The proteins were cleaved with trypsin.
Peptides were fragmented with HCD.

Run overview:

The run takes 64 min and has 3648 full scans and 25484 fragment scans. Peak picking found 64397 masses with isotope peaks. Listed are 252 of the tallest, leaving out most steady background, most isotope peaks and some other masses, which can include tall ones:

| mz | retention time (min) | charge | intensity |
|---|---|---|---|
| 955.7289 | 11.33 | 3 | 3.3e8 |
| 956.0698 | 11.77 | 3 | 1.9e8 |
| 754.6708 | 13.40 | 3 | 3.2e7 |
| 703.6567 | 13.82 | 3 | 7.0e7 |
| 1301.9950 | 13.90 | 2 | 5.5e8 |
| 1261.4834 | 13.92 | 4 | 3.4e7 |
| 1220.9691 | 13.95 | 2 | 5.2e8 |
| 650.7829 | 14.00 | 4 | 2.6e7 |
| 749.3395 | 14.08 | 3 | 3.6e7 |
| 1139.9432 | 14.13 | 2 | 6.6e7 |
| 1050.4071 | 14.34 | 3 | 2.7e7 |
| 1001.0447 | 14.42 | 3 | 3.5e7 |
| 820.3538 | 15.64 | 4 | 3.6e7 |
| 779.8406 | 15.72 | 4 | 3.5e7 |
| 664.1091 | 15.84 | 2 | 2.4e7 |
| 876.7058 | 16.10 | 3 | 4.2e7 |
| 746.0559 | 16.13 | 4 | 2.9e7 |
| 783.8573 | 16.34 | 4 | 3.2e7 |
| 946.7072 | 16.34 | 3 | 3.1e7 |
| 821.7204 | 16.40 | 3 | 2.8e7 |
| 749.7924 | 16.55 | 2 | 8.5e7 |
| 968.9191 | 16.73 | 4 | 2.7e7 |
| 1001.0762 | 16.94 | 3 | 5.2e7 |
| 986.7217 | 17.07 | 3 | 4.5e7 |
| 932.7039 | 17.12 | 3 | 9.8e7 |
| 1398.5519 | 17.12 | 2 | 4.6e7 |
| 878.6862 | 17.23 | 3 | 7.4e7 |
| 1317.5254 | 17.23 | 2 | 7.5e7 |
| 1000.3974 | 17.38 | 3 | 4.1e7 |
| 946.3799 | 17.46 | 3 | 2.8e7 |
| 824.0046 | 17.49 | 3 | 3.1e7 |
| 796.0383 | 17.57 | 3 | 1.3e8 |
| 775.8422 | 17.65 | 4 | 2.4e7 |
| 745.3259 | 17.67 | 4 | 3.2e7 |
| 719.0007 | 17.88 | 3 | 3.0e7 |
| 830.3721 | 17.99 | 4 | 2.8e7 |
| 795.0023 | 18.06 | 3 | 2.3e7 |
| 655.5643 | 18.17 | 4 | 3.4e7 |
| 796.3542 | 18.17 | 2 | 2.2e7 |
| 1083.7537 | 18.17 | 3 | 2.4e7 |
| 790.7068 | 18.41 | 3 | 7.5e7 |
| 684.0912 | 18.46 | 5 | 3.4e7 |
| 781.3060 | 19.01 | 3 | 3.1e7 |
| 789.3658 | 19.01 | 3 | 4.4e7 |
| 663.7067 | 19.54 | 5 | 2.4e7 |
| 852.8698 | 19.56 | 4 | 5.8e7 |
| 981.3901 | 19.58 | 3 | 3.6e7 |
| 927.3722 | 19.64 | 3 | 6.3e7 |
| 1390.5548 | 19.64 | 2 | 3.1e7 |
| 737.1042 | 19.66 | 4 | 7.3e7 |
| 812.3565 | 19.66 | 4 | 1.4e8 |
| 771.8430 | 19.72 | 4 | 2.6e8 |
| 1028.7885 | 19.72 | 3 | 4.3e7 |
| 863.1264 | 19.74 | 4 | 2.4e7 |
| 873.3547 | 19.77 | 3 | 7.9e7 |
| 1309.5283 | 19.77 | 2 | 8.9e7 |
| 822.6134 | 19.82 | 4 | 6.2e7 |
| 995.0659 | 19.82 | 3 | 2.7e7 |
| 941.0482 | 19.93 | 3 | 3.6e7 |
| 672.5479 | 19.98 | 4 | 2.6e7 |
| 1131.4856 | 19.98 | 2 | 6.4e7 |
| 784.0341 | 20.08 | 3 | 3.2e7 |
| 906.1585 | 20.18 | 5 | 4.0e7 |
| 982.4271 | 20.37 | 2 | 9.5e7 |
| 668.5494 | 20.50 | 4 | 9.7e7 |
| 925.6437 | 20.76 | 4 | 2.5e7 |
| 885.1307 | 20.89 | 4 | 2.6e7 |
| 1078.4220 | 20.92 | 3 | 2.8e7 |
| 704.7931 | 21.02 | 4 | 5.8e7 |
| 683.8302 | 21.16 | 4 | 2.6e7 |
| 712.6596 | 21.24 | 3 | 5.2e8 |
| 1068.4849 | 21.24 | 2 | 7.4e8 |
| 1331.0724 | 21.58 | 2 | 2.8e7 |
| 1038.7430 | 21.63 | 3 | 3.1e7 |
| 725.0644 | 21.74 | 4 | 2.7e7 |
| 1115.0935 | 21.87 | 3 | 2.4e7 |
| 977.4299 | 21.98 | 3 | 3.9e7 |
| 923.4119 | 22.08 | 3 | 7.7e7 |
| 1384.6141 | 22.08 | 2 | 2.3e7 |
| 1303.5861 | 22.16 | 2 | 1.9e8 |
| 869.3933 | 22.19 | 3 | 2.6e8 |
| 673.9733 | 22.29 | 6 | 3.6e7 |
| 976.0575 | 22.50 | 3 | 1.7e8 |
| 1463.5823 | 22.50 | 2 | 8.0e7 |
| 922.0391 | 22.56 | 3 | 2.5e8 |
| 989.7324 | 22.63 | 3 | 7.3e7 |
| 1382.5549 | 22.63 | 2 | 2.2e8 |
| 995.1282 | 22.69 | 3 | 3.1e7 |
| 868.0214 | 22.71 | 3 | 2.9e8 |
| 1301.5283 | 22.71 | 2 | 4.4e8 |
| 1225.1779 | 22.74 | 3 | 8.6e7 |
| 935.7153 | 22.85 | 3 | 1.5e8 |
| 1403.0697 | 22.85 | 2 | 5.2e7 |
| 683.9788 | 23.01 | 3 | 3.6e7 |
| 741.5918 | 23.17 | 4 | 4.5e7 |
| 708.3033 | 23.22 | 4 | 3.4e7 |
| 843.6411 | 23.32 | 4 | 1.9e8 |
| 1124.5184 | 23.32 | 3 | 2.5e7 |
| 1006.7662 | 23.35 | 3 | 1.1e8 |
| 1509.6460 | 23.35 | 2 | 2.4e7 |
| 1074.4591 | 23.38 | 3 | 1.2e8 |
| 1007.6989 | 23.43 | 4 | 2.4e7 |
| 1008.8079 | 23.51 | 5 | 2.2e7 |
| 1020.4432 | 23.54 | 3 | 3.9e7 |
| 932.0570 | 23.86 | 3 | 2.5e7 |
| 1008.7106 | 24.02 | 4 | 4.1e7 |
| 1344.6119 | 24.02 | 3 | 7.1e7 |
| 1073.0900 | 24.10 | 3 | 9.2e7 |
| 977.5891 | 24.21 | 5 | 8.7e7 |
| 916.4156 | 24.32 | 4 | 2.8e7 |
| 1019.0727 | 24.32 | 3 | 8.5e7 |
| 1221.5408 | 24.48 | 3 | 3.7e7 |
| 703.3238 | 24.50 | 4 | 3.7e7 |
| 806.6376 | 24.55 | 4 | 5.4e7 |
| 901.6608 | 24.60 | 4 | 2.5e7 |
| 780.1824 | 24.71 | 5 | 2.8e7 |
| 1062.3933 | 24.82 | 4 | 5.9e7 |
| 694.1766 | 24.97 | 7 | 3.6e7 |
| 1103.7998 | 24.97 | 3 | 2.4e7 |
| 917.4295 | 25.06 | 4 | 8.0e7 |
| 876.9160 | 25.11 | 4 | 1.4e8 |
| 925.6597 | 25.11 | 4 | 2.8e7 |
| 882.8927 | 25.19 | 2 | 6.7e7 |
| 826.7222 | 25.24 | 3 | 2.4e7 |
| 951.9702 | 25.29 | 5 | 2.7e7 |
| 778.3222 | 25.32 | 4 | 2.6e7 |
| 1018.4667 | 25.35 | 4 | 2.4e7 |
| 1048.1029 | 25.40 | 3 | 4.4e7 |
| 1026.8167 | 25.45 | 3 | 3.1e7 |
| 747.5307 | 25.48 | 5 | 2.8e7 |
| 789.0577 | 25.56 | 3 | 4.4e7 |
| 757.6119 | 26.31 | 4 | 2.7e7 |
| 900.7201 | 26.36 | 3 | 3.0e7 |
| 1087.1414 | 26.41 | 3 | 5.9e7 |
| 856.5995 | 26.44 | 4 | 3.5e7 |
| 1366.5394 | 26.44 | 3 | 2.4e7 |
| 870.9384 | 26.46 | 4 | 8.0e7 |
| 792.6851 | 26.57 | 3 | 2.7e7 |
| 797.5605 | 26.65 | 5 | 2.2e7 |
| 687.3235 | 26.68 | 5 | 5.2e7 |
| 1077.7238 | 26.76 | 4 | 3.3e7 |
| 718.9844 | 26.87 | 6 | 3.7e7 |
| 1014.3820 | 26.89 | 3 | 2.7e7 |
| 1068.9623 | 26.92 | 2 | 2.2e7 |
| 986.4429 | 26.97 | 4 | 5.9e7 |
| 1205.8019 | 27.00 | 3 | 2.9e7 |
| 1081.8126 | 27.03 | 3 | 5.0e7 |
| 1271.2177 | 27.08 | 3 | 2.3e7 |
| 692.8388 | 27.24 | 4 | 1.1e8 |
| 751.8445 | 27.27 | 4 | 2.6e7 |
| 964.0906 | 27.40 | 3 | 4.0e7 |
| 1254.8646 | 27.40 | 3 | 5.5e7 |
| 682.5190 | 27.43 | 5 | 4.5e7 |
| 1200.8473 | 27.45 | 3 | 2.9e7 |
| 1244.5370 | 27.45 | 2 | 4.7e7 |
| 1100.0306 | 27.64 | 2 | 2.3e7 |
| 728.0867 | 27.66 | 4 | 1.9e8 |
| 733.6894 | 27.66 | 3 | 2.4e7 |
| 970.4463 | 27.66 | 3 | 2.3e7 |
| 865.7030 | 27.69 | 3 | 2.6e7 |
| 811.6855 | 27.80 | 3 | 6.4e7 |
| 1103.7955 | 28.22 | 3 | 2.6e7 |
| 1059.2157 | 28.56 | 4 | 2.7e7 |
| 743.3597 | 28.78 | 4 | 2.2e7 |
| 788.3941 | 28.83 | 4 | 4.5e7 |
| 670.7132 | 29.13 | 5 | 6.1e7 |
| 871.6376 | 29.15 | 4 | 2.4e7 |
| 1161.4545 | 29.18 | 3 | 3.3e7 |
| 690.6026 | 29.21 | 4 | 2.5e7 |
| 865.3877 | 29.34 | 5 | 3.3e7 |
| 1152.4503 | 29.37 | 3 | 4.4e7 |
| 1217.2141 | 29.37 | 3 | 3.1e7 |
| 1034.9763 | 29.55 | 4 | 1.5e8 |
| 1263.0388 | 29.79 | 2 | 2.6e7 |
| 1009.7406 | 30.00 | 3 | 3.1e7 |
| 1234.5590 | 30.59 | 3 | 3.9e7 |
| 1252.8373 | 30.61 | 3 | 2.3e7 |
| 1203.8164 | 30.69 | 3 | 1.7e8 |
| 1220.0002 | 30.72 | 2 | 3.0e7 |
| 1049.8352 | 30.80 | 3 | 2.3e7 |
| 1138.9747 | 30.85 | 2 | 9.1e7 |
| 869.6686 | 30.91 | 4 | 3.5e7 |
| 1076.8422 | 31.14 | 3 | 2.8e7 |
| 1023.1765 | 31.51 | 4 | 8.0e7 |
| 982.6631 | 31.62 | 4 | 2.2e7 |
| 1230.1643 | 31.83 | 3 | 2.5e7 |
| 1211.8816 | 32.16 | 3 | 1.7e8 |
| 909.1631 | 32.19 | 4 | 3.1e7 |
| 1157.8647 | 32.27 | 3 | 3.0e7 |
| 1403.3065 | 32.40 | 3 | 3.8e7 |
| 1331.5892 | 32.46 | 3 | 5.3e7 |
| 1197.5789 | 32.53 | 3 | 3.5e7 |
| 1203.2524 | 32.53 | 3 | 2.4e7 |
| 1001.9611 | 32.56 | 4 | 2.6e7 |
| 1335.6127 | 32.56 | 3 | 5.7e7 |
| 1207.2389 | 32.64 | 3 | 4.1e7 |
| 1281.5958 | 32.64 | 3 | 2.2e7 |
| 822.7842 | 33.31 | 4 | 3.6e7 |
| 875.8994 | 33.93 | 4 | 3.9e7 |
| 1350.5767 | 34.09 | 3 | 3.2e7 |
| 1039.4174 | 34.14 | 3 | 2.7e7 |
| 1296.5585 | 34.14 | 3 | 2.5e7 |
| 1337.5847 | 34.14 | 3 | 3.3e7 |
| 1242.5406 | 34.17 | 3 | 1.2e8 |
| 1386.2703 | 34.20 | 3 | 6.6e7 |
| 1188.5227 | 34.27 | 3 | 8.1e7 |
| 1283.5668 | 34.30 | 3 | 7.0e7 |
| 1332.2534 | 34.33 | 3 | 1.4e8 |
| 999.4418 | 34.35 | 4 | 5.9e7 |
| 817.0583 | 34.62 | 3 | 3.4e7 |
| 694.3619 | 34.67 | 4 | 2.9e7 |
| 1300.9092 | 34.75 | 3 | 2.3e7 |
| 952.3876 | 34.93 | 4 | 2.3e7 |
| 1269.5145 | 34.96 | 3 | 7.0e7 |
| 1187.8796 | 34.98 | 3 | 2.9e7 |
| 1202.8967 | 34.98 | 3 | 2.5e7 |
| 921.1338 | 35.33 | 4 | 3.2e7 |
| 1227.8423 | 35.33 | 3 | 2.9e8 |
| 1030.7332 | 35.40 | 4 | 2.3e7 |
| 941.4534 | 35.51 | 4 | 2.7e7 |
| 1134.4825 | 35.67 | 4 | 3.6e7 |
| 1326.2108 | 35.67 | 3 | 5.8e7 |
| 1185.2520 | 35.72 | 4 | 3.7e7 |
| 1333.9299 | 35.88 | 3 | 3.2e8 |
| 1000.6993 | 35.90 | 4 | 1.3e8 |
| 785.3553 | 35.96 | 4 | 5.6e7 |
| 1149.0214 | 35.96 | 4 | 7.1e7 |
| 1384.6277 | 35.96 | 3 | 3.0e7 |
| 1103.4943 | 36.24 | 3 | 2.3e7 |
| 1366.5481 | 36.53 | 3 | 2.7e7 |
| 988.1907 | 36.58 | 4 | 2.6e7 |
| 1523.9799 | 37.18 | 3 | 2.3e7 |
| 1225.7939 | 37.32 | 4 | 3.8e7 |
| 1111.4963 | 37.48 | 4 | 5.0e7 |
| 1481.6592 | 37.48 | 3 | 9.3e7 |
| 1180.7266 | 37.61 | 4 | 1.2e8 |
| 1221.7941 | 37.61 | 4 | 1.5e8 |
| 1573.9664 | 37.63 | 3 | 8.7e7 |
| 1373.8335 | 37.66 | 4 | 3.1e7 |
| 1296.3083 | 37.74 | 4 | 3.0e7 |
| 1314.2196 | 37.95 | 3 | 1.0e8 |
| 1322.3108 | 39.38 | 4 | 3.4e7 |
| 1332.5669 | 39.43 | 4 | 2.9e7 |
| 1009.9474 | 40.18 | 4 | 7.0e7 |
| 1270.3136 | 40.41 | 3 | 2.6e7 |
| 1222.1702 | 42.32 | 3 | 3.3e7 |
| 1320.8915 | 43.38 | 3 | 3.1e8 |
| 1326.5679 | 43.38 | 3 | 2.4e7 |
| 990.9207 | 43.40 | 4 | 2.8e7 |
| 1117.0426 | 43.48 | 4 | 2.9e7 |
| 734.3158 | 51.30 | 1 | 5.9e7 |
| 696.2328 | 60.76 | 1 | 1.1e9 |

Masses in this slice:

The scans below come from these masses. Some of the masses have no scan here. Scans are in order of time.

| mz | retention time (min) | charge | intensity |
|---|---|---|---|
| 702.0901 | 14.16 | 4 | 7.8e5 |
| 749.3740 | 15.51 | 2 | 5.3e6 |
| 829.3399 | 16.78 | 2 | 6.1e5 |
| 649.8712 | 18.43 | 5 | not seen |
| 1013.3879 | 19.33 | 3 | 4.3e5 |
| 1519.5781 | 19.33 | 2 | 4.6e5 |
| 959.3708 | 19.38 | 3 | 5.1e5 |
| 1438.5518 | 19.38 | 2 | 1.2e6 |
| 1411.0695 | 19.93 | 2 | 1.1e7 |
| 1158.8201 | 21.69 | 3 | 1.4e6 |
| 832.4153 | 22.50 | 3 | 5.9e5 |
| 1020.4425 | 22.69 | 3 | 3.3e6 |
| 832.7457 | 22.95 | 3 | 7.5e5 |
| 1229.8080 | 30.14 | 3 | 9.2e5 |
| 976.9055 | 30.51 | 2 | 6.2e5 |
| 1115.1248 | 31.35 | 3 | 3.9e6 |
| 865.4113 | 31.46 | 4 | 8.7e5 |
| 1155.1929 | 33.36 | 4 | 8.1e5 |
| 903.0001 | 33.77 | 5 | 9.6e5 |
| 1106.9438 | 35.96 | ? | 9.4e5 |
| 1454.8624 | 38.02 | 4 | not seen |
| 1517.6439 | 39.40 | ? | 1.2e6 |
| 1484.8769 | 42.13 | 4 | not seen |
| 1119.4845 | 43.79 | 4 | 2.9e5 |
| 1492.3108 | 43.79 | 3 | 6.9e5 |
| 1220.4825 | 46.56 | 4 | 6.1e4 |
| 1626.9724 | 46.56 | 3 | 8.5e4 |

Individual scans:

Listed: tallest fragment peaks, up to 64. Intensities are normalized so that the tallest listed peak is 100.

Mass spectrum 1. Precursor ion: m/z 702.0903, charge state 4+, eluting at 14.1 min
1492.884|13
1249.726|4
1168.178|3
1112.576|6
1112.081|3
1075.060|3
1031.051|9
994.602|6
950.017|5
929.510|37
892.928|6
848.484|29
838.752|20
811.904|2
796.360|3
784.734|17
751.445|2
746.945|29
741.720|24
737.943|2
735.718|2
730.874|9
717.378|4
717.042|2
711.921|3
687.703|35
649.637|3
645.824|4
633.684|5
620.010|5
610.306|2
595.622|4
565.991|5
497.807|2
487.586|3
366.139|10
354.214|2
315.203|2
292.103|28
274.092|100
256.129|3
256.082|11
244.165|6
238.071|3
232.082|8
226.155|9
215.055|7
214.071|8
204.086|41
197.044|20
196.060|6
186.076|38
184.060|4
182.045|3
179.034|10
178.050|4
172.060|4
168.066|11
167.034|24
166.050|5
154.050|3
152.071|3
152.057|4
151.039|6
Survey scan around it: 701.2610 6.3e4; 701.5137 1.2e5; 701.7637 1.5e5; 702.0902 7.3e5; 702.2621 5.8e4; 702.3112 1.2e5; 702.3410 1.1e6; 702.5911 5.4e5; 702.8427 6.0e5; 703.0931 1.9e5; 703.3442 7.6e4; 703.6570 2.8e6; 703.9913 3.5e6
Best hit: no confident match

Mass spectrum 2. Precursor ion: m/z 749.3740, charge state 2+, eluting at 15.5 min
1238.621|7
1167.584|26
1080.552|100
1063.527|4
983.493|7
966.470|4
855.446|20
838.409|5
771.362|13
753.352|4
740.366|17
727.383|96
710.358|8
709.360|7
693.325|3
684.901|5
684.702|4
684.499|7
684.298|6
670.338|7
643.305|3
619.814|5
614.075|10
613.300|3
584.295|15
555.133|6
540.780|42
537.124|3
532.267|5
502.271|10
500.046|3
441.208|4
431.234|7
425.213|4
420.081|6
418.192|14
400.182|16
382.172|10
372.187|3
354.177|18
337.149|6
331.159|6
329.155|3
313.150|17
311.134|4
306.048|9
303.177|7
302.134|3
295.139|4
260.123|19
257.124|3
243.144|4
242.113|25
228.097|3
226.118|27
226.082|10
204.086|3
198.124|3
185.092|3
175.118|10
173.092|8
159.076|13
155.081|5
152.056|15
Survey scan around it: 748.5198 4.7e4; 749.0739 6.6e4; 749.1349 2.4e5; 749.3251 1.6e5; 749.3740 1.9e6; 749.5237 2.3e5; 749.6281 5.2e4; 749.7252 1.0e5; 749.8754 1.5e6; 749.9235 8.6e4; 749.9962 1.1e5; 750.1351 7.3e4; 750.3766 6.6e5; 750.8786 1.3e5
Best hit: SATASPQQPQAQQR
Estimated confidence: confident
Annotation:
155.081 internal-AT-H2O
159.076 b2
173.092 internal-AT
175.118 y1
185.092 internal-SP
198.124 internal-PQ-CO
226.118 internal-PQ
242.113 b3-H2O
257.124 internal-QQ
260.123 b3
303.177 y2
313.150 b4-H2O
331.159 b4
354.177 internal-PQQ
400.182 b5-H2O
418.192 b5
425.213 internal-QPQA
431.234 y3
441.208 internal-SPQQ
502.271 y4
532.267 y9-NH3²⁺
540.780 y9²⁺
584.295 y10²⁺
613.300 y5-NH3
619.814 y11²⁺
643.305 b7
670.338 y12²⁺
710.358 y6-NH3
727.383 y6
740.366 p-H2O²⁺
753.352 b8-H2O
771.362 b8
838.409 y7-NH3
855.446 y7
966.470 y8-NH3
983.493 y8
1063.527 y9-NH3
1080.552 y9
1167.584 y10
1238.621 y11

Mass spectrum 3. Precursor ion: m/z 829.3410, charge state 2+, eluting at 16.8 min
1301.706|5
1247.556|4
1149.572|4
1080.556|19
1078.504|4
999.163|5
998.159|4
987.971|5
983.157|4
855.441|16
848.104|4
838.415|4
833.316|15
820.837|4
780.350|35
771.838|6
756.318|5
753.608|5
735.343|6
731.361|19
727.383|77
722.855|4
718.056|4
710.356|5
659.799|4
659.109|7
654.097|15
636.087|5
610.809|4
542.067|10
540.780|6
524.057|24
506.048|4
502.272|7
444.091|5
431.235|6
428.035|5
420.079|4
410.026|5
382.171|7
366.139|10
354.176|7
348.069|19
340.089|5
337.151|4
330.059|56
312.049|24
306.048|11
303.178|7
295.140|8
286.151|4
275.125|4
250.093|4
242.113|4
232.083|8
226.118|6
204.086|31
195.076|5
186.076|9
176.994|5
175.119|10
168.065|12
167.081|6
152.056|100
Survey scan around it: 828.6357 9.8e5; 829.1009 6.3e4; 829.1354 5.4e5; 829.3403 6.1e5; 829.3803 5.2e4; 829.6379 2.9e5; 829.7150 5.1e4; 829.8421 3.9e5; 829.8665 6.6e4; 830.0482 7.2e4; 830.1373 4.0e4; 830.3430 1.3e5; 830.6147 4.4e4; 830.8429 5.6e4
Relative to scan 2, the neutral mass is about 159.93 Da heavier. Shared peaks include that scan's y1, y2, y3, y4, y6, y7, y9 and y9²⁺.
Best hit: S(+79.97)ATAS(+79.97)PQQPQAQQR
Estimated confidence: fairly confident
Also possible: SAT(+79.97)AS(+79.97)PQQPQAQQR [doubtful]
Annotation, assuming the first:
175.119 y1
242.113 b3-H3PO4
286.151 y2-NH3
303.178 y2
340.089 b3
354.176 internal-PQQ
431.235 y3
502.272 y4
540.780 y9²⁺
610.809 y11-H3PO4²⁺
659.799 y11²⁺
710.356 y6-NH3
727.383 y6
780.350 p-H3PO4²⁺
833.316 b8-H3PO4
838.415 y7-NH3
855.441 y7
1080.556 y9
1149.572 y10-H3PO4
1247.556 y10

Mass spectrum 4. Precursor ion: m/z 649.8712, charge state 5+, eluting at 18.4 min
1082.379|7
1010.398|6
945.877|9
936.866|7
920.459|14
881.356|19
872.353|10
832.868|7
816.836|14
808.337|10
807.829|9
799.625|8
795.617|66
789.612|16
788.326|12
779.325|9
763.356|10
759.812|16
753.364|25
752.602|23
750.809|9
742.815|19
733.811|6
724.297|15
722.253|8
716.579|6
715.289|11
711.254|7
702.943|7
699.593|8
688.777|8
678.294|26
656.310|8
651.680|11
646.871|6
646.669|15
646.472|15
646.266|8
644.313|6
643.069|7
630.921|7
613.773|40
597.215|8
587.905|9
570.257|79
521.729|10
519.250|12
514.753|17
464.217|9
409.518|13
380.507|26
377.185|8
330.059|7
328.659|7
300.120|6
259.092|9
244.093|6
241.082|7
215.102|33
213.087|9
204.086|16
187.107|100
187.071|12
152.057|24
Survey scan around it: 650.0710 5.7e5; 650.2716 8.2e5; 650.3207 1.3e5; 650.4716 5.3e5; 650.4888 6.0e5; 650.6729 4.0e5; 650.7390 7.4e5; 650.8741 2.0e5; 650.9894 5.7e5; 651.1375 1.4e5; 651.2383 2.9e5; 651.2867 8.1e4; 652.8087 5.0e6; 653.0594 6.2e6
Best hit: ERS(+79.97)PEGPREEEAAGGEEESPDSSPHGEASR
Estimated confidence: leaning
Annotation:
187.071 internal-EG
213.087 internal-PD
241.082 internal-EE-H2O
244.093 internal-GGE
259.092 internal-EE
300.120 internal-SPD
328.659 y6²⁺
377.185 y7²⁺
380.507 y11³⁺
409.518 y12³⁺
464.217 y9²⁺
519.250 y5
521.729 y10²⁺
570.257 y11²⁺
587.905 b16³⁺
613.773 y12²⁺
630.921 b17³⁺
646.266 p-H2O⁵⁺
646.472 p-H2O⁵⁺ isotope
646.669 p-H2O⁵⁺ 2nd isotope
646.871 p-H2O⁵⁺ 3rd isotope
656.310 y6
678.294 y13²⁺
688.777 b11²⁺
702.943 b19³⁺
715.289 b12-H2O²⁺
724.297 b12²⁺
733.811 y14-H2O²⁺
742.815 y14²⁺
750.809 b13-H2O²⁺
753.364 y7
759.812 b13²⁺
779.325 b14-H2O²⁺
788.326 b14²⁺
807.829 b15-H2O²⁺
808.337 b15-H2O²⁺ isotope
816.836 b15²⁺
872.353 b16-H2O²⁺
881.356 b16²⁺
936.866 b17-H2O²⁺
945.877 b17²⁺
1010.398 b18²⁺

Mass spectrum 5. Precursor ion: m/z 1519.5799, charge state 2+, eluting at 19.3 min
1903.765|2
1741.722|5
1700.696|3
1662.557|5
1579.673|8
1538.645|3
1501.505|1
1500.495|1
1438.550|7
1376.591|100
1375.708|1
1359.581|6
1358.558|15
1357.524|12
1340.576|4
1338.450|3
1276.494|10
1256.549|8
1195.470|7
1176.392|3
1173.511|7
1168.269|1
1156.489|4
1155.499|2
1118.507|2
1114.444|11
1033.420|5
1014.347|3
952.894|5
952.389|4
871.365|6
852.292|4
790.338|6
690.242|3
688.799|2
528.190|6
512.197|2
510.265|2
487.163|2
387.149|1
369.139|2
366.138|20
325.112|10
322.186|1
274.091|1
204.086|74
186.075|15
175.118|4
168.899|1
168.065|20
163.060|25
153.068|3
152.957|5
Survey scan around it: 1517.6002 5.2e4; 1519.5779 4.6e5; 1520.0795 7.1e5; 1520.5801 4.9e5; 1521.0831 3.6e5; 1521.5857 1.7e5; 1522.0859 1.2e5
Best hit: EEQYNSTFR with an N-glycan of about 1865 Da, composition not settled
Estimated confidence: fairly confident
Annotation:
168.065 HexNAc-2H2O oxonium
175.118 y1
186.075 HexNAc-H2O oxonium
204.086 HexNAc oxonium
322.186 y2
366.138 HexHexNAc oxonium
369.139 b3-H2O
387.149 b3
510.265 y4
528.190 Hex2HexNAc oxonium
688.799 Y1²⁺
790.338 Y2²⁺
871.365 Y3²⁺
952.389 Y4²⁺
952.894 Y4²⁺ isotope
1033.420 Y5²⁺
1173.511 Y0
1376.591 Y1
1579.673 Y2
1741.722 Y3
1903.765 Y4

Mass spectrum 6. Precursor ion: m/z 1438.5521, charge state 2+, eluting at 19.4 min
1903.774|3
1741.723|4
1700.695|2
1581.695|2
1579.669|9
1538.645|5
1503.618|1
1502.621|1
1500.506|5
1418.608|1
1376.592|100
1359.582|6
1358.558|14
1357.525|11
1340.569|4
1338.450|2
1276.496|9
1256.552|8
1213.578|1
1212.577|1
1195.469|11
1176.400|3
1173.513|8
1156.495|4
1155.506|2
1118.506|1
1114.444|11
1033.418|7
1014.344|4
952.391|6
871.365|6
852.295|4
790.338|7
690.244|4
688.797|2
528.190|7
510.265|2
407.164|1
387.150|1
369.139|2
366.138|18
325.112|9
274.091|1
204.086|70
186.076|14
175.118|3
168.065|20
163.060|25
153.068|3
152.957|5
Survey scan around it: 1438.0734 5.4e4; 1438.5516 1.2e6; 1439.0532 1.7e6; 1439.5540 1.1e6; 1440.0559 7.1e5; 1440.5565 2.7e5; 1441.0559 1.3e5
Best hit: EEQYN(+1702.58)STFR
Estimated confidence: fairly confident
Annotation:
168.065 HexNAc-2H2O oxonium
175.118 y1
186.076 HexNAc-H2O oxonium
204.086 HexNAc oxonium
366.138 HexHexNAc oxonium
369.139 b3-H2O
387.150 b3
510.265 y4
528.190 Hex2HexNAc oxonium
688.797 Y1²⁺
790.338 Y2²⁺
871.365 Y3²⁺
952.391 Y4²⁺
1033.418 Y5²⁺
1173.513 Y0
1376.592 Y1
1579.669 Y2
1741.723 Y3
1903.774 Y4

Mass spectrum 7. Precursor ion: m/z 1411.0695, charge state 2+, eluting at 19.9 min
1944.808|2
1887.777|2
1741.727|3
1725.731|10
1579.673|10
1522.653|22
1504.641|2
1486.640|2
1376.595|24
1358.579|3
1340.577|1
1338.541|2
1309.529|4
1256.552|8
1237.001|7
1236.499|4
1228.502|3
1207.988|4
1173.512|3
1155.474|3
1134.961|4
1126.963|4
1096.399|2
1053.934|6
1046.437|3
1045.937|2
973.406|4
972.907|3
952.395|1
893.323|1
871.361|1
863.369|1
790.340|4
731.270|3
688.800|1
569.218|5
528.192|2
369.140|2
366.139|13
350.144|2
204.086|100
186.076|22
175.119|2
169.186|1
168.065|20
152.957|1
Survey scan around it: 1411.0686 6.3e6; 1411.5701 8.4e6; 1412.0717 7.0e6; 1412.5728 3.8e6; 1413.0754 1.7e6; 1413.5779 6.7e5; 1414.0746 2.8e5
Best hit: unassigned

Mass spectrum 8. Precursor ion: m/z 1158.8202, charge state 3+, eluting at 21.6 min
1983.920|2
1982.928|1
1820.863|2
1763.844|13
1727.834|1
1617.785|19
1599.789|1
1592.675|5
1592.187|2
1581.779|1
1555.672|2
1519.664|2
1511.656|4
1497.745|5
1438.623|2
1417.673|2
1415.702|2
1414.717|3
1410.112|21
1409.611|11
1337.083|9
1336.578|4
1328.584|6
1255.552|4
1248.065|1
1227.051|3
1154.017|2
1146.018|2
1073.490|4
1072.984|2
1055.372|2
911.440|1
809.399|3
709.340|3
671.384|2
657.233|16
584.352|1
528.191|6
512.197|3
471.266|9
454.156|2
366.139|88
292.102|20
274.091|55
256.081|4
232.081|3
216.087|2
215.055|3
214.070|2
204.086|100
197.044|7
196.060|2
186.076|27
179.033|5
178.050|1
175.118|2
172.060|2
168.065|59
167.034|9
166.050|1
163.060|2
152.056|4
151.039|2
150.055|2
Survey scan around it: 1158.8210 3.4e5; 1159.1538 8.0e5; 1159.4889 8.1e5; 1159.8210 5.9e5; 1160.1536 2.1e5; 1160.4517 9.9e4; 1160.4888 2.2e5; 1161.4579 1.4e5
Best hit: VTPAC(+57.02)N(+2059.73)TSLPAQR
Estimated confidence: fairly confident
Annotation:
168.065 HexNAc-2H2O oxonium
175.118 y1
186.076 HexNAc-H2O oxonium
204.086 HexNAc oxonium
274.091 NeuAc-H2O oxonium
292.102 NeuAc oxonium
366.139 HexHexNAc oxonium
471.266 y4
512.197 HexHexNAcFuc oxonium
528.191 Hex2HexNAc oxonium
584.352 y5
657.233 HexHexNAcNeuAc oxonium
671.384 y6
809.399 Y1²⁺
1072.984 Y4²⁺
1073.490 Y4²⁺ isotope
1154.017 Y5²⁺
1414.717 Y0
1617.785 Y1
1763.844 Y1+Fuc
1820.863 Y2
1982.928 Y3
1983.920 Y3 isotope

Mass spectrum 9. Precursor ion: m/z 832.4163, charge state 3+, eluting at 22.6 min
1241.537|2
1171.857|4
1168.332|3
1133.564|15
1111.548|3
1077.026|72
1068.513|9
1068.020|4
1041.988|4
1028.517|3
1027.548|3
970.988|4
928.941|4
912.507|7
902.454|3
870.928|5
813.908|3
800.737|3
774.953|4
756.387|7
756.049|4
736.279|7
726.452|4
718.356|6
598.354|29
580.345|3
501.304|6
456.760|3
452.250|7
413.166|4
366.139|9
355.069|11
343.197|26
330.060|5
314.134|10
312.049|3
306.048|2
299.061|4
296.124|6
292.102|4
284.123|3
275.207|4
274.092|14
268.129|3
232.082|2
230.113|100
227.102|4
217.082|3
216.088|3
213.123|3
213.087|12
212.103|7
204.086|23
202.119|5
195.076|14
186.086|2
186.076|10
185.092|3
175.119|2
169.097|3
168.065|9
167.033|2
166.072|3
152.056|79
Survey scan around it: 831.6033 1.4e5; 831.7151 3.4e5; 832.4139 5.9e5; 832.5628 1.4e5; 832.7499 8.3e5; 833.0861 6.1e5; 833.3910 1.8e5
Best hit: TQIPDTVNGGNSGNLDGEKPPEKK
Estimated confidence: confident
Annotation:
202.119 a2
212.103 b2-H2O
213.087 b2-NH3
217.082 internal-DT
227.102 internal-PE
230.113 b2
275.207 y2
296.124 internal-PDT-H2O
314.134 internal-PDT
343.197 b3
452.250 internal-EKPP
456.760 y8²⁺
501.304 y4
580.345 y5-H2O
598.354 y5
718.356 y21³⁺
726.452 y6
756.049 y22³⁺
756.387 y22³⁺ isotope
813.908 y16²⁺
870.928 y17²⁺
912.507 y8
970.988 y19²⁺
1027.548 y9
1068.020 y21-H2O²⁺
1068.513 y21-NH3²⁺
1077.026 y21²⁺
1133.564 y22²⁺

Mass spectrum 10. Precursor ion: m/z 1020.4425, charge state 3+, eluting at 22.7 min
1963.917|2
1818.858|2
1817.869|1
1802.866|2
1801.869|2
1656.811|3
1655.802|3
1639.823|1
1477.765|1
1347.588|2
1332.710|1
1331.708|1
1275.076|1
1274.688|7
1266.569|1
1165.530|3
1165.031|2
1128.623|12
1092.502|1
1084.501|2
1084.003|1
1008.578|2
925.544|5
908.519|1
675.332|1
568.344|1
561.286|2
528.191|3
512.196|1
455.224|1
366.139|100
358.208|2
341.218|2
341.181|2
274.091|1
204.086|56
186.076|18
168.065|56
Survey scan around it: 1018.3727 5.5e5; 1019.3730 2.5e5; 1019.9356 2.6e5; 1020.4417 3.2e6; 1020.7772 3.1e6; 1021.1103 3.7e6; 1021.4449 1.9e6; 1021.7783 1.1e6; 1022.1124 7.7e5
Best hit: LLNINPN(+2133.77)K
Estimated confidence: fairly confident
Annotation:
168.065 HexNAc-2H2O oxonium
186.076 HexNAc-H2O oxonium
204.086 HexNAc oxonium
341.181 y3-NH3
341.218 b3
358.208 y3
366.139 HexHexNAc oxonium
455.224 y4-NH3
512.196 HexHexNAcFuc oxonium
528.191 Hex2HexNAc oxonium
568.344 b5
925.544 Y0
1128.623 Y1
1274.688 Y1+Fuc
1331.708 Y2
1332.710 Y2 isotope
1477.765 Y2+Fuc
1655.802 Y4
1656.811 Y4 isotope
1817.869 Y5
1818.858 Y5 isotope

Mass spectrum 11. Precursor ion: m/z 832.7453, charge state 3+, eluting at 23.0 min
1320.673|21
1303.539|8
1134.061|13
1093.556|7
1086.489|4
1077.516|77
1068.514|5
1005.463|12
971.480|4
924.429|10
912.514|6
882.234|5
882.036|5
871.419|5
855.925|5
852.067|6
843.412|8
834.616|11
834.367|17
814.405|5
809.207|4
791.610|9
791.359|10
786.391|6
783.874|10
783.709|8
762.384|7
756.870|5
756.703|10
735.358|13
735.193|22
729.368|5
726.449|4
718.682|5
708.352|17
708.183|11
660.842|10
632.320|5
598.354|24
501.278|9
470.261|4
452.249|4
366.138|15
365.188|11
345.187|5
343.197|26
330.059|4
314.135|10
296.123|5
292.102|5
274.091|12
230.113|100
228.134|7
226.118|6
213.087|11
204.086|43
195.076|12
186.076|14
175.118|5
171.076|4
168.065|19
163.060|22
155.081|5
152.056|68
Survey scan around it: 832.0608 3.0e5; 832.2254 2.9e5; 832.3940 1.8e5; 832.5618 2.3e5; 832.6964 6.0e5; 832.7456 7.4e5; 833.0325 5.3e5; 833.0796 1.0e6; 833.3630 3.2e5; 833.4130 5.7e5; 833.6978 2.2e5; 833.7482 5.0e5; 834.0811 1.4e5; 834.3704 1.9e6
Best hit: TQIPDTVN(+0.98)GGNSGNLDGEKPPEKK
Estimated confidence: doubtful
Also possible: TQIPDTVNGGN(+0.98)SGNLDGEKPPEKK [doubtful]; TQIPDTVNGGNSGN(+0.98)LDGEKPPEKK [doubtful]
Annotation, assuming the first:
213.087 b2-NH3
230.113 b2
296.123 internal-PDT-H2O
314.135 internal-PDT
343.197 b3
452.249 internal-EKPP
598.354 y5
718.682 y21³⁺
726.449 y6
871.419 y17²⁺
912.514 y8
971.480 y19²⁺
1068.514 y21-H2O²⁺
1077.516 y21²⁺
1134.061 y22²⁺

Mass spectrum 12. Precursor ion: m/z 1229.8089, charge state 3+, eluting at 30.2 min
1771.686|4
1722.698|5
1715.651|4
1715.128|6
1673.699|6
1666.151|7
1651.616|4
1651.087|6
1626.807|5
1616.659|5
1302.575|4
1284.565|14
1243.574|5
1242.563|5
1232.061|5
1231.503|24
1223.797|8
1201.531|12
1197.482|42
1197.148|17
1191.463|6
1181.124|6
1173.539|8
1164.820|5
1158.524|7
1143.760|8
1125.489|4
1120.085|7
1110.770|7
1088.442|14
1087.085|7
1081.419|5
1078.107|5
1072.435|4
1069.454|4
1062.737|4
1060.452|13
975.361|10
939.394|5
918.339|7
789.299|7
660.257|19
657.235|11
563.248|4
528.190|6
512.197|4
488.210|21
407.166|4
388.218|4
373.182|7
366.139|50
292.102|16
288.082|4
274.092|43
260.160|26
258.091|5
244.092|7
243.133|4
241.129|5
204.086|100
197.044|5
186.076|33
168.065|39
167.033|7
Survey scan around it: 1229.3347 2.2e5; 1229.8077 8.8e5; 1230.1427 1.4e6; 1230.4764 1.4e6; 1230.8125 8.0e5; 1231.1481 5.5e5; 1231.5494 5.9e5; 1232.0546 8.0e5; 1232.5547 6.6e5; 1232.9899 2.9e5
Best hit: TRDDGDEEGLLTHS(+79.97)EEELEHS(+79.97)QDTDADDGALQ
Estimated confidence: tentative
Also possible: TRDDGDEEGLLTHS(+79.97)EEELEHSQDT(+79.97)DADDGALQ [doubtful]; TRDDGDEEGLLTHSEEELEHS(+79.97)QDT(+79.97)DADDGALQ [doubtful]
Annotation, assuming the first:
241.129 b2-NH3
243.133 y2-NH3
244.092 internal-DGA
260.160 y2
288.082 internal-DDG
373.182 b3
388.218 y4
488.210 b4
660.257 b6
789.299 b7
918.339 b8
975.361 b9
1060.452 a10
1069.454 b19-H3PO4²⁺
1088.442 b10
1173.539 a11
1197.148 p-H3PO4³⁺
1197.482 p-H3PO4³⁺ isotope
1201.531 b11
1223.797 p-H2O³⁺
1284.565 b12-H2O
1302.575 b12

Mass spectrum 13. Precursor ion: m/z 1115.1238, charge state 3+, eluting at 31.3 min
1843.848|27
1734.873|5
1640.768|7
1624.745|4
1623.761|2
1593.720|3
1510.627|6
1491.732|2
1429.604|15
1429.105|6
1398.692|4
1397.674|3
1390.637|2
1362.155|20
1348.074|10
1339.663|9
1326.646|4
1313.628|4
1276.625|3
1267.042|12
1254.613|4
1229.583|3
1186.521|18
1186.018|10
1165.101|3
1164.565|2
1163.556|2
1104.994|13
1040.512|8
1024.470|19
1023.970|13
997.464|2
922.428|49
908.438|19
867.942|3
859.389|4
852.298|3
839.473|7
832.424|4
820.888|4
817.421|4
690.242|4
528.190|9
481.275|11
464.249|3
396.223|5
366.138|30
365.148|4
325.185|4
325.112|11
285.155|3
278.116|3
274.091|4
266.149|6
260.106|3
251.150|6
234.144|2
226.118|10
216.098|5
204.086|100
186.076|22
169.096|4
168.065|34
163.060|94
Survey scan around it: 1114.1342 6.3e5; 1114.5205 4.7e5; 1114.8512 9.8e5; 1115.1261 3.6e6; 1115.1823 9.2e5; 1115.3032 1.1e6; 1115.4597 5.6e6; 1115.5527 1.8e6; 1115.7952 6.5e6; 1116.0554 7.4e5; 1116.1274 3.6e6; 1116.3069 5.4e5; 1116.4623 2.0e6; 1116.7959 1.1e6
Best hit: not identified

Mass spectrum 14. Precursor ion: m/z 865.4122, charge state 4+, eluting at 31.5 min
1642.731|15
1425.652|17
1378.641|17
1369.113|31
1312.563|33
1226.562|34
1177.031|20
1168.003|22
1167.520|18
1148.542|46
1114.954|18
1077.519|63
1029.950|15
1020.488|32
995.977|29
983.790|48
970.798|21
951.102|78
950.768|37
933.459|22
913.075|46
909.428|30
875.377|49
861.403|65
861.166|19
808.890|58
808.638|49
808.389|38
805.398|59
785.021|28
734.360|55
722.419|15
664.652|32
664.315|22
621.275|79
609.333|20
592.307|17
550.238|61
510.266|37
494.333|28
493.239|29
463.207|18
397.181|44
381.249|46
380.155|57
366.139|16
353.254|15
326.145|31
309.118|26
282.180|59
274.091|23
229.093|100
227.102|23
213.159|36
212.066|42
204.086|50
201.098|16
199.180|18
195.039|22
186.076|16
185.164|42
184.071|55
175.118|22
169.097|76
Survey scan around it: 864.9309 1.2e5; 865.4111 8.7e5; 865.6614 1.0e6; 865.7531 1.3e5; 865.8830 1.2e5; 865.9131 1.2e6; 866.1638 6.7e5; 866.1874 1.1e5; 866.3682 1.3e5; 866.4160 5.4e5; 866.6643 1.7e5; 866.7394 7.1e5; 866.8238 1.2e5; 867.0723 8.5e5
Best hit: NNPAIVIIGN(-17.03)NGQIHYDHQNDGASQALASC(+57.02)QR
Estimated confidence: doubtful
Also possible: NNPAIVIIGNN(-17.03)GQIHYDHQNDGASQALASC(+57.02)QR [doubtful]; NNPAIVIIGNNGQ(-17.03)IHYDHQNDGASQALASC(+57.02)QR [doubtful]; NNPAIVIIGNNGQIHYDHQN(-17.03)DGASQALASC(+57.02)QR [doubtful]
Annotation, assuming the first:
169.097 internal-PA
175.118 y1
185.164 internal-IV-CO
201.098 a2
212.066 b2-NH3
213.159 internal-IV
229.093 b2
282.180 internal-PAI
309.118 b3-NH3
326.145 b3
380.155 b4-NH3
381.249 internal-PAIV
397.181 b4
463.207 y3
493.239 b5-NH3
494.333 internal-PAIVI
510.266 b5
550.238 y4
592.307 b6-NH3
609.333 b6
621.275 y5
722.419 b7
734.360 y6
805.398 y7
808.389 y30⁴⁺
808.638 y30⁴⁺ isotope
808.890 y30⁴⁺ 2nd isotope
875.377 y24³⁺
913.075 y25³⁺
933.459 y8
950.768 y26³⁺
951.102 y26³⁺ isotope
983.790 y27³⁺
1020.488 y9
1077.519 y30³⁺
1148.542 y11
1312.563 y24²⁺
1369.113 y25²⁺
1425.652 y26²⁺
1642.731 y15

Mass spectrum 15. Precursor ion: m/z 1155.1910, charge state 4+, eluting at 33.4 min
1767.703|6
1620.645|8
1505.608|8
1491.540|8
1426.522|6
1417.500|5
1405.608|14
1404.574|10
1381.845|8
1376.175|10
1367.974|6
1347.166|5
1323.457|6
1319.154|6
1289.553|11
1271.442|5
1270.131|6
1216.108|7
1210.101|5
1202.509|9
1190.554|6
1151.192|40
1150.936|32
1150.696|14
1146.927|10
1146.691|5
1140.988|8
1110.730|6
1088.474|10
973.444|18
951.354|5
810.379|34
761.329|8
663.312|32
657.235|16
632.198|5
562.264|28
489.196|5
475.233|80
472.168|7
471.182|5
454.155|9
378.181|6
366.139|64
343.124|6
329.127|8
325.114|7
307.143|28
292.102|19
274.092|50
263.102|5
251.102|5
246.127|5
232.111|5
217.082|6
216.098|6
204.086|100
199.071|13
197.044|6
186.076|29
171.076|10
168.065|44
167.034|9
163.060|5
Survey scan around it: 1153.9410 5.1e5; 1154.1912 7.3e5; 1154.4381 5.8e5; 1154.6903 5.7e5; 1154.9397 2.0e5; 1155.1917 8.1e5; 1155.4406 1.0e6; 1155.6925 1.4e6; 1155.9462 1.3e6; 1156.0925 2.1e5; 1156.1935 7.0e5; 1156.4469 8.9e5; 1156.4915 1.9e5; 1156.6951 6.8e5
Best hit: QSGSEC(+57.02)IC(+57.02)M(+15.99)SPEEDC(+57.02)SHHSEDLC(+57.02)VFDTDSNDYFTSPAC(+57.02)K
Estimated confidence: fairly confident
Annotation:
199.071 b2-NH3
216.098 b2
217.082 internal-SE
263.102 internal-FD
307.143 y2
329.127 internal-PAC(+57.02)
343.124 b4-NH3
378.181 y3
471.182 b5-H2O
472.168 b5-NH3
475.233 y4
489.196 b5
562.264 y5
632.198 b6-NH3
663.312 y6
810.379 y7
973.444 y8
1088.474 y9
1150.696 p-H2O⁴⁺
1150.936 p-NH3⁴⁺
1151.192 p-NH3⁴⁺ isotope
1202.509 y10
1270.131 b32³⁺
1289.553 y11
1319.154 b33³⁺
1367.974 b23-NH3²⁺
1381.845 b35³⁺
1404.574 y12
1417.500 b24-NH3²⁺
1505.608 y13
1620.645 y14
1767.703 y15

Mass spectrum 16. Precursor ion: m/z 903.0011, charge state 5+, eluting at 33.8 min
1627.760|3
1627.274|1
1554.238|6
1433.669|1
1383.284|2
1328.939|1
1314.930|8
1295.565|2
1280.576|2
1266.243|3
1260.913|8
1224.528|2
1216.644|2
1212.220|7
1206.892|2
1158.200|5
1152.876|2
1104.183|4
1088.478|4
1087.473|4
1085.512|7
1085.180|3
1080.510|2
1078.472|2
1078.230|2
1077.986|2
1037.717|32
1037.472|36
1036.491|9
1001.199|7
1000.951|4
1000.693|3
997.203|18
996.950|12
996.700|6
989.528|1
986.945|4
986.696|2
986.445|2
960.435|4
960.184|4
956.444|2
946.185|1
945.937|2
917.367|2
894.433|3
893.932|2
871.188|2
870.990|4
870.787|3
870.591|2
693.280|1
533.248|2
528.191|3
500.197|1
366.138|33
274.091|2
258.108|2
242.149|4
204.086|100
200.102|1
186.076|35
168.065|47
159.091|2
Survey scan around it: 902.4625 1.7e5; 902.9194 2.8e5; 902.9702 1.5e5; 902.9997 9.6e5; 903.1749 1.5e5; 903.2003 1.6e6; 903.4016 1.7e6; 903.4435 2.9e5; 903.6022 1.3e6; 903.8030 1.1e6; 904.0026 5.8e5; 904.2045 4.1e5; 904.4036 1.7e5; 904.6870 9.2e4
Best hit: IQGEEIVFHDLN(+1606.59)LTAHGISHC(+57.02)PTC(+57.02)R
Estimated confidence: fairly confident
Annotation:
168.065 HexNAc-2H2O oxonium
186.076 HexNAc-H2O oxonium
204.086 HexNAc oxonium
242.149 b2
366.138 HexHexNAc oxonium
528.191 Hex2HexNAc oxonium
533.248 y4
693.280 y5
917.367 y7
986.445 y17-NH3²⁺
986.945 y17-NH3²⁺ isotope
1085.180 Y1+Fuc³⁺
1085.512 Y1+Fuc³⁺ isotope
1087.473 y9
1088.478 y9 isotope
1104.183 Y2³⁺
1152.876 Y2+Fuc³⁺
1158.200 Y3³⁺
1212.220 Y4³⁺
1224.528 y10
1266.243 Y5³⁺
1295.565 y11
1554.238 Y1²⁺
1627.274 Y1+Fuc²⁺

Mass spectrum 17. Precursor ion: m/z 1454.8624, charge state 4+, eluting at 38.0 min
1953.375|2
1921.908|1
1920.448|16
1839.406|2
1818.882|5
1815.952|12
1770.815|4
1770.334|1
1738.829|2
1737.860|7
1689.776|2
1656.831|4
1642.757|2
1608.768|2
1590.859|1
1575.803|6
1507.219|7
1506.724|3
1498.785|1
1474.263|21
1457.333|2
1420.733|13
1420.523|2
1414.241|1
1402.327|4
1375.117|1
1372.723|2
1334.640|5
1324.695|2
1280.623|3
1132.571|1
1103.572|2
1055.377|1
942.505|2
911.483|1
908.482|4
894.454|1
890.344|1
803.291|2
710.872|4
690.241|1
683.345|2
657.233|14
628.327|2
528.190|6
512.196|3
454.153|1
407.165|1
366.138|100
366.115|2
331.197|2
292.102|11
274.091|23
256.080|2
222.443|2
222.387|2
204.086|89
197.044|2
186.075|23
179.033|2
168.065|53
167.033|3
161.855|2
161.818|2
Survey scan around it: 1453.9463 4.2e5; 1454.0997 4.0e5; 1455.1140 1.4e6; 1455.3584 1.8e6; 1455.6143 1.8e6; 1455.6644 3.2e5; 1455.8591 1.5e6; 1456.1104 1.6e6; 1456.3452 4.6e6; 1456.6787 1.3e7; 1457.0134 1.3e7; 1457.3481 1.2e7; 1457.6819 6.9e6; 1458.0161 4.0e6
Best hit: unassigned

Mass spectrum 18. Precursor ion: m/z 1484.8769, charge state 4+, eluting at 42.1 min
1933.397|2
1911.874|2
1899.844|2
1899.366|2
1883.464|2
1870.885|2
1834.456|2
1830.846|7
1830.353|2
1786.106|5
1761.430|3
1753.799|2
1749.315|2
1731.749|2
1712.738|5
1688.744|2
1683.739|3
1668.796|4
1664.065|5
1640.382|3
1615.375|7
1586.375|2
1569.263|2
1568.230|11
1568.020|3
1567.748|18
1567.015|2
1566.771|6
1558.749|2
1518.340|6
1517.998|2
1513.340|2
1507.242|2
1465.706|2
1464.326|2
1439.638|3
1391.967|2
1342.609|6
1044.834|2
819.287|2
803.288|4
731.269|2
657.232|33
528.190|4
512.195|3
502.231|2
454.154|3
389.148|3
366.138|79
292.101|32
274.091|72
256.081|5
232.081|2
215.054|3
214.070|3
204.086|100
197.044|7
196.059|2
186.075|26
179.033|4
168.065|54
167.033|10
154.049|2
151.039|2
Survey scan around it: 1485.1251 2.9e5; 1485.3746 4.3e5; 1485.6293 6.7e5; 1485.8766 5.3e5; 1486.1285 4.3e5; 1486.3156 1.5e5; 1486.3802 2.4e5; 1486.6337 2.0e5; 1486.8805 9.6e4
Best hit: none found

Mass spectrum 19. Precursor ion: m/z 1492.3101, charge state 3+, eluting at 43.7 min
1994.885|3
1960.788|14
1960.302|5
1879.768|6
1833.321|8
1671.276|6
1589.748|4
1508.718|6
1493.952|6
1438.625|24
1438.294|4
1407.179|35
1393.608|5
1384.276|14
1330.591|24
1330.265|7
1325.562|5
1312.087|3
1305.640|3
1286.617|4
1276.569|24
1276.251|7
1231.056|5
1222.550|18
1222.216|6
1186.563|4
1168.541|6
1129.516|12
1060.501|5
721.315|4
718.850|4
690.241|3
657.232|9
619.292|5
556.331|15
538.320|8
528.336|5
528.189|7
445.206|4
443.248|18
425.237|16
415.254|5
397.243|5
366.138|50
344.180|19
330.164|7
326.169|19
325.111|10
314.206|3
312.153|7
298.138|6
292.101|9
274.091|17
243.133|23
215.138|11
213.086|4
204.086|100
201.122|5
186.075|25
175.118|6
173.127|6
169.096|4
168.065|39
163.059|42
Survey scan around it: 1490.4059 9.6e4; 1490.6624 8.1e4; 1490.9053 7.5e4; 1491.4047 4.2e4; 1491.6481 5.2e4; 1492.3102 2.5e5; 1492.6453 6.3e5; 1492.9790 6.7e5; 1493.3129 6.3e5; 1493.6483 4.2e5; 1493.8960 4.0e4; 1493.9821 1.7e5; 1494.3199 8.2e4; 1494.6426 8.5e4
Best hit: IETVLPAEFFEVLSSSQNGSYHR with an N-glycan of about 1865 Da, composition not settled
Estimated confidence: fairly confident
Annotation:
168.065 HexNAc-2H2O oxonium
169.096 internal-PA
173.127 internal-TV-CO
175.118 y1
186.075 HexNAc-H2O oxonium
201.122 internal-TV
204.086 HexNAc oxonium
215.138 a2
243.133 b2
298.138 internal-PAE
312.153 internal-ETV-H2O
314.206 internal-TVL
326.169 b3-H2O
330.164 internal-ETV
344.180 b3
366.138 HexHexNAc oxonium
415.254 a4
425.237 b4-H2O
443.248 b4
445.206 internal-PAEF
528.189 Hex2HexNAc oxonium
528.336 a5
538.320 b5-H2O
556.331 b5
619.292 y5
721.315 internal-PAEFFE
1305.640 Y0²⁺
1407.179 Y1²⁺
1508.718 Y2²⁺
1589.748 Y3²⁺

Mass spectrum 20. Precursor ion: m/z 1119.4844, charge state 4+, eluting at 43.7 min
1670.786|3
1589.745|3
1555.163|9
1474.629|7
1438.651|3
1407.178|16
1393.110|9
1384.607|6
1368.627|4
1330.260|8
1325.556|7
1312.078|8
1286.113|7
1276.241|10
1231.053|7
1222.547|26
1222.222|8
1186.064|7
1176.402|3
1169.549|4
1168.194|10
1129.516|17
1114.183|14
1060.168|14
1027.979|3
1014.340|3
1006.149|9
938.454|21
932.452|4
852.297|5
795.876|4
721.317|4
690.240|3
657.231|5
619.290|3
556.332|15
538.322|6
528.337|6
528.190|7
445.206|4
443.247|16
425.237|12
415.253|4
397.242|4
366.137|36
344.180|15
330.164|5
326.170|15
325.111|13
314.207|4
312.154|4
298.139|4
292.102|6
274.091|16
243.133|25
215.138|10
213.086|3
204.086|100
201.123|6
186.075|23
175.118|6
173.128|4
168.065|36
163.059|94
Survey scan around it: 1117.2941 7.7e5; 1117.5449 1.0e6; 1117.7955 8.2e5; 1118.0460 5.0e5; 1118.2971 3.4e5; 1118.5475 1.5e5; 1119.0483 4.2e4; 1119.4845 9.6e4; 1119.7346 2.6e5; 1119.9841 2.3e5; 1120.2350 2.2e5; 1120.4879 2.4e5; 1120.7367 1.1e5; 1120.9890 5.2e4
Best hit: IETVLPAEFFEVLSSSQNGSYHR plus an N-glycan near 1865 Da; its composition is open
Estimated confidence: fairly confident
Annotation:
168.065 HexNAc-2H2O oxonium
173.128 internal-TV-CO
175.118 y1
186.075 HexNAc-H2O oxonium
201.123 internal-TV
204.086 HexNAc oxonium
215.138 a2
243.133 b2
298.139 internal-PAE
312.154 internal-ETV-H2O
314.207 internal-TVL
326.170 b3-H2O
330.164 internal-ETV
344.180 b3
366.137 HexHexNAc oxonium
415.253 a4
425.237 b4-H2O
443.247 b4
445.206 internal-PAEF
528.190 Hex2HexNAc oxonium
528.337 a5
538.322 b5-H2O
556.332 b5
619.290 y5
721.317 internal-PAEFFE
938.454 Y1³⁺
1006.149 Y2³⁺
1027.979 y18²⁺
1060.168 Y3³⁺
1114.183 Y4³⁺
1168.194 Y5³⁺
1407.178 Y1²⁺
1589.745 Y3²⁺
1670.786 Y4²⁺

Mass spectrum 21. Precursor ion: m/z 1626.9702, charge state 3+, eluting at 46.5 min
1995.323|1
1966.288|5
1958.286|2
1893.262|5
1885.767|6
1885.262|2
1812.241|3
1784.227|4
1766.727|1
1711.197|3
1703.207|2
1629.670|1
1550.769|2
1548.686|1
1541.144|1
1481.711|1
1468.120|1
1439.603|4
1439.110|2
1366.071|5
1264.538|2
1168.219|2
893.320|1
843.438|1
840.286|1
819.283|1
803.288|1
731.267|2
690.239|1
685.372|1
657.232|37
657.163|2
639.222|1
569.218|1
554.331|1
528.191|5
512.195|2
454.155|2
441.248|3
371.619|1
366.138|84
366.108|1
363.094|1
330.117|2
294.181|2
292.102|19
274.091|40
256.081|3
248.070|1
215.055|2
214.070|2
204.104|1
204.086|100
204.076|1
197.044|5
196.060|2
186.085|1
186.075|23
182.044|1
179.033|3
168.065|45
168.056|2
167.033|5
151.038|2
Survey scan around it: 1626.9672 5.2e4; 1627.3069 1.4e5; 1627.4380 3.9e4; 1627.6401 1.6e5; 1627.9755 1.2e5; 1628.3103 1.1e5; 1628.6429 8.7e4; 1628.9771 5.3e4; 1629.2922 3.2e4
Best hit: C(+57.02)SDGWSFDATTLDDN(+2350.83)GTMLFFK
Estimated confidence: fairly confident
Annotation:
168.065 HexNAc-2H2O oxonium
186.075 HexNAc-H2O oxonium
204.086 HexNAc oxonium
248.070 b2
274.091 NeuAc-H2O oxonium
292.102 NeuAc oxonium
294.181 y2
363.094 b3
366.138 HexHexNAc oxonium
441.248 y3
512.195 HexHexNAcFuc oxonium
528.191 Hex2HexNAc oxonium
554.331 y4
657.232 HexHexNAcNeuAc oxonium
685.372 y5
840.286 b7
843.438 y7
1264.538 Y0²⁺
1366.071 Y1²⁺
1439.110 Y1+Fuc²⁺
1439.603 Y1+Fuc²⁺ isotope
1629.670 Y4²⁺

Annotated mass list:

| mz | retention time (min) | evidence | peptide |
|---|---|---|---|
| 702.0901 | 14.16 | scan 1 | unassigned |
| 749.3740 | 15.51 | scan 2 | SATASPQQPQAQQR |
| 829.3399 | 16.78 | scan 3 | S(+79.97)ATAS(+79.97)PQQPQAQQR (site uncertain) |
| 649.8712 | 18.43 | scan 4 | ERS(+79.97)PEGPREEEAAGGEEESPDSSPHGEASR (uncertain) |
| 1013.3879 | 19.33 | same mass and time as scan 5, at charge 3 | EEQYNSTFR plus an N-glycan near 1865 Da; its composition is open |
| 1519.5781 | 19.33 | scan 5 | EEQYNSTFR, glycosylated (about 1865 Da of glycan, composition uncertain) |
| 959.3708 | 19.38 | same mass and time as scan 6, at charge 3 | EEQYN(+1702.58)STFR |
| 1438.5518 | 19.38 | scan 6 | EEQYN(+1702.58)STFR |
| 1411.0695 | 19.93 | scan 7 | unassigned |
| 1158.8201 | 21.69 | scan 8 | VTPAC(+57.02)N(+2059.73)TSLPAQR |
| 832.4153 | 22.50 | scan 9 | TQIPDTVNGGNSGNLDGEKPPEKK |
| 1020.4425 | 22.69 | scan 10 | LLNINPN(+2133.77)K |
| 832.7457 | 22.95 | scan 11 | TQIPDTVN(+0.98)GGNSGNLDGEKPPEKK (only a guess) |
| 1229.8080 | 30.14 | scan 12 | TRDDGDEEGLLTHS(+79.97)EEELEHS(+79.97)QDTDADDGALQ (only a guess) |
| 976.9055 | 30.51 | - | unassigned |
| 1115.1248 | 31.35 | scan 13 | unassigned |
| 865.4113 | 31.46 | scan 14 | NNPAIVIIGN(-17.03)NGQIHYDHQNDGASQALASC(+57.02)QR (only a guess) |
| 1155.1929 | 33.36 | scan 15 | QSGSEC(+57.02)IC(+57.02)M(+15.99)SPEEDC(+57.02)SHHSEDLC(+57.02)VFDTDSNDYFTSPAC(+57.02)K |
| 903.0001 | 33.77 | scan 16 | IQGEEIVFHDLN(+1606.59)LTAHGISHC(+57.02)PTC(+57.02)R |
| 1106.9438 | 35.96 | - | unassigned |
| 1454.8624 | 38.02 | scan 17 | unassigned |
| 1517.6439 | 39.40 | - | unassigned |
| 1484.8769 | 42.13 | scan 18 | unassigned |
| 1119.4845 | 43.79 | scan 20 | IETVLPAEFFEVLSSSQNGSYHR, glycosylated (about 1865 Da of glycan, composition uncertain) |
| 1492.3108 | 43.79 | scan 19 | IETVLPAEFFEVLSSSQNGSYHR with an N-glycan of about 1865 Da, composition not settled |
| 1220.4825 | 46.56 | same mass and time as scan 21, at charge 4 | C(+57.02)SDGWSFDATTLDDN(+2350.83)GTMLFFK |
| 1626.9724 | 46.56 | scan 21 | C(+57.02)SDGWSFDATTLDDN(+2350.83)GTMLFFK |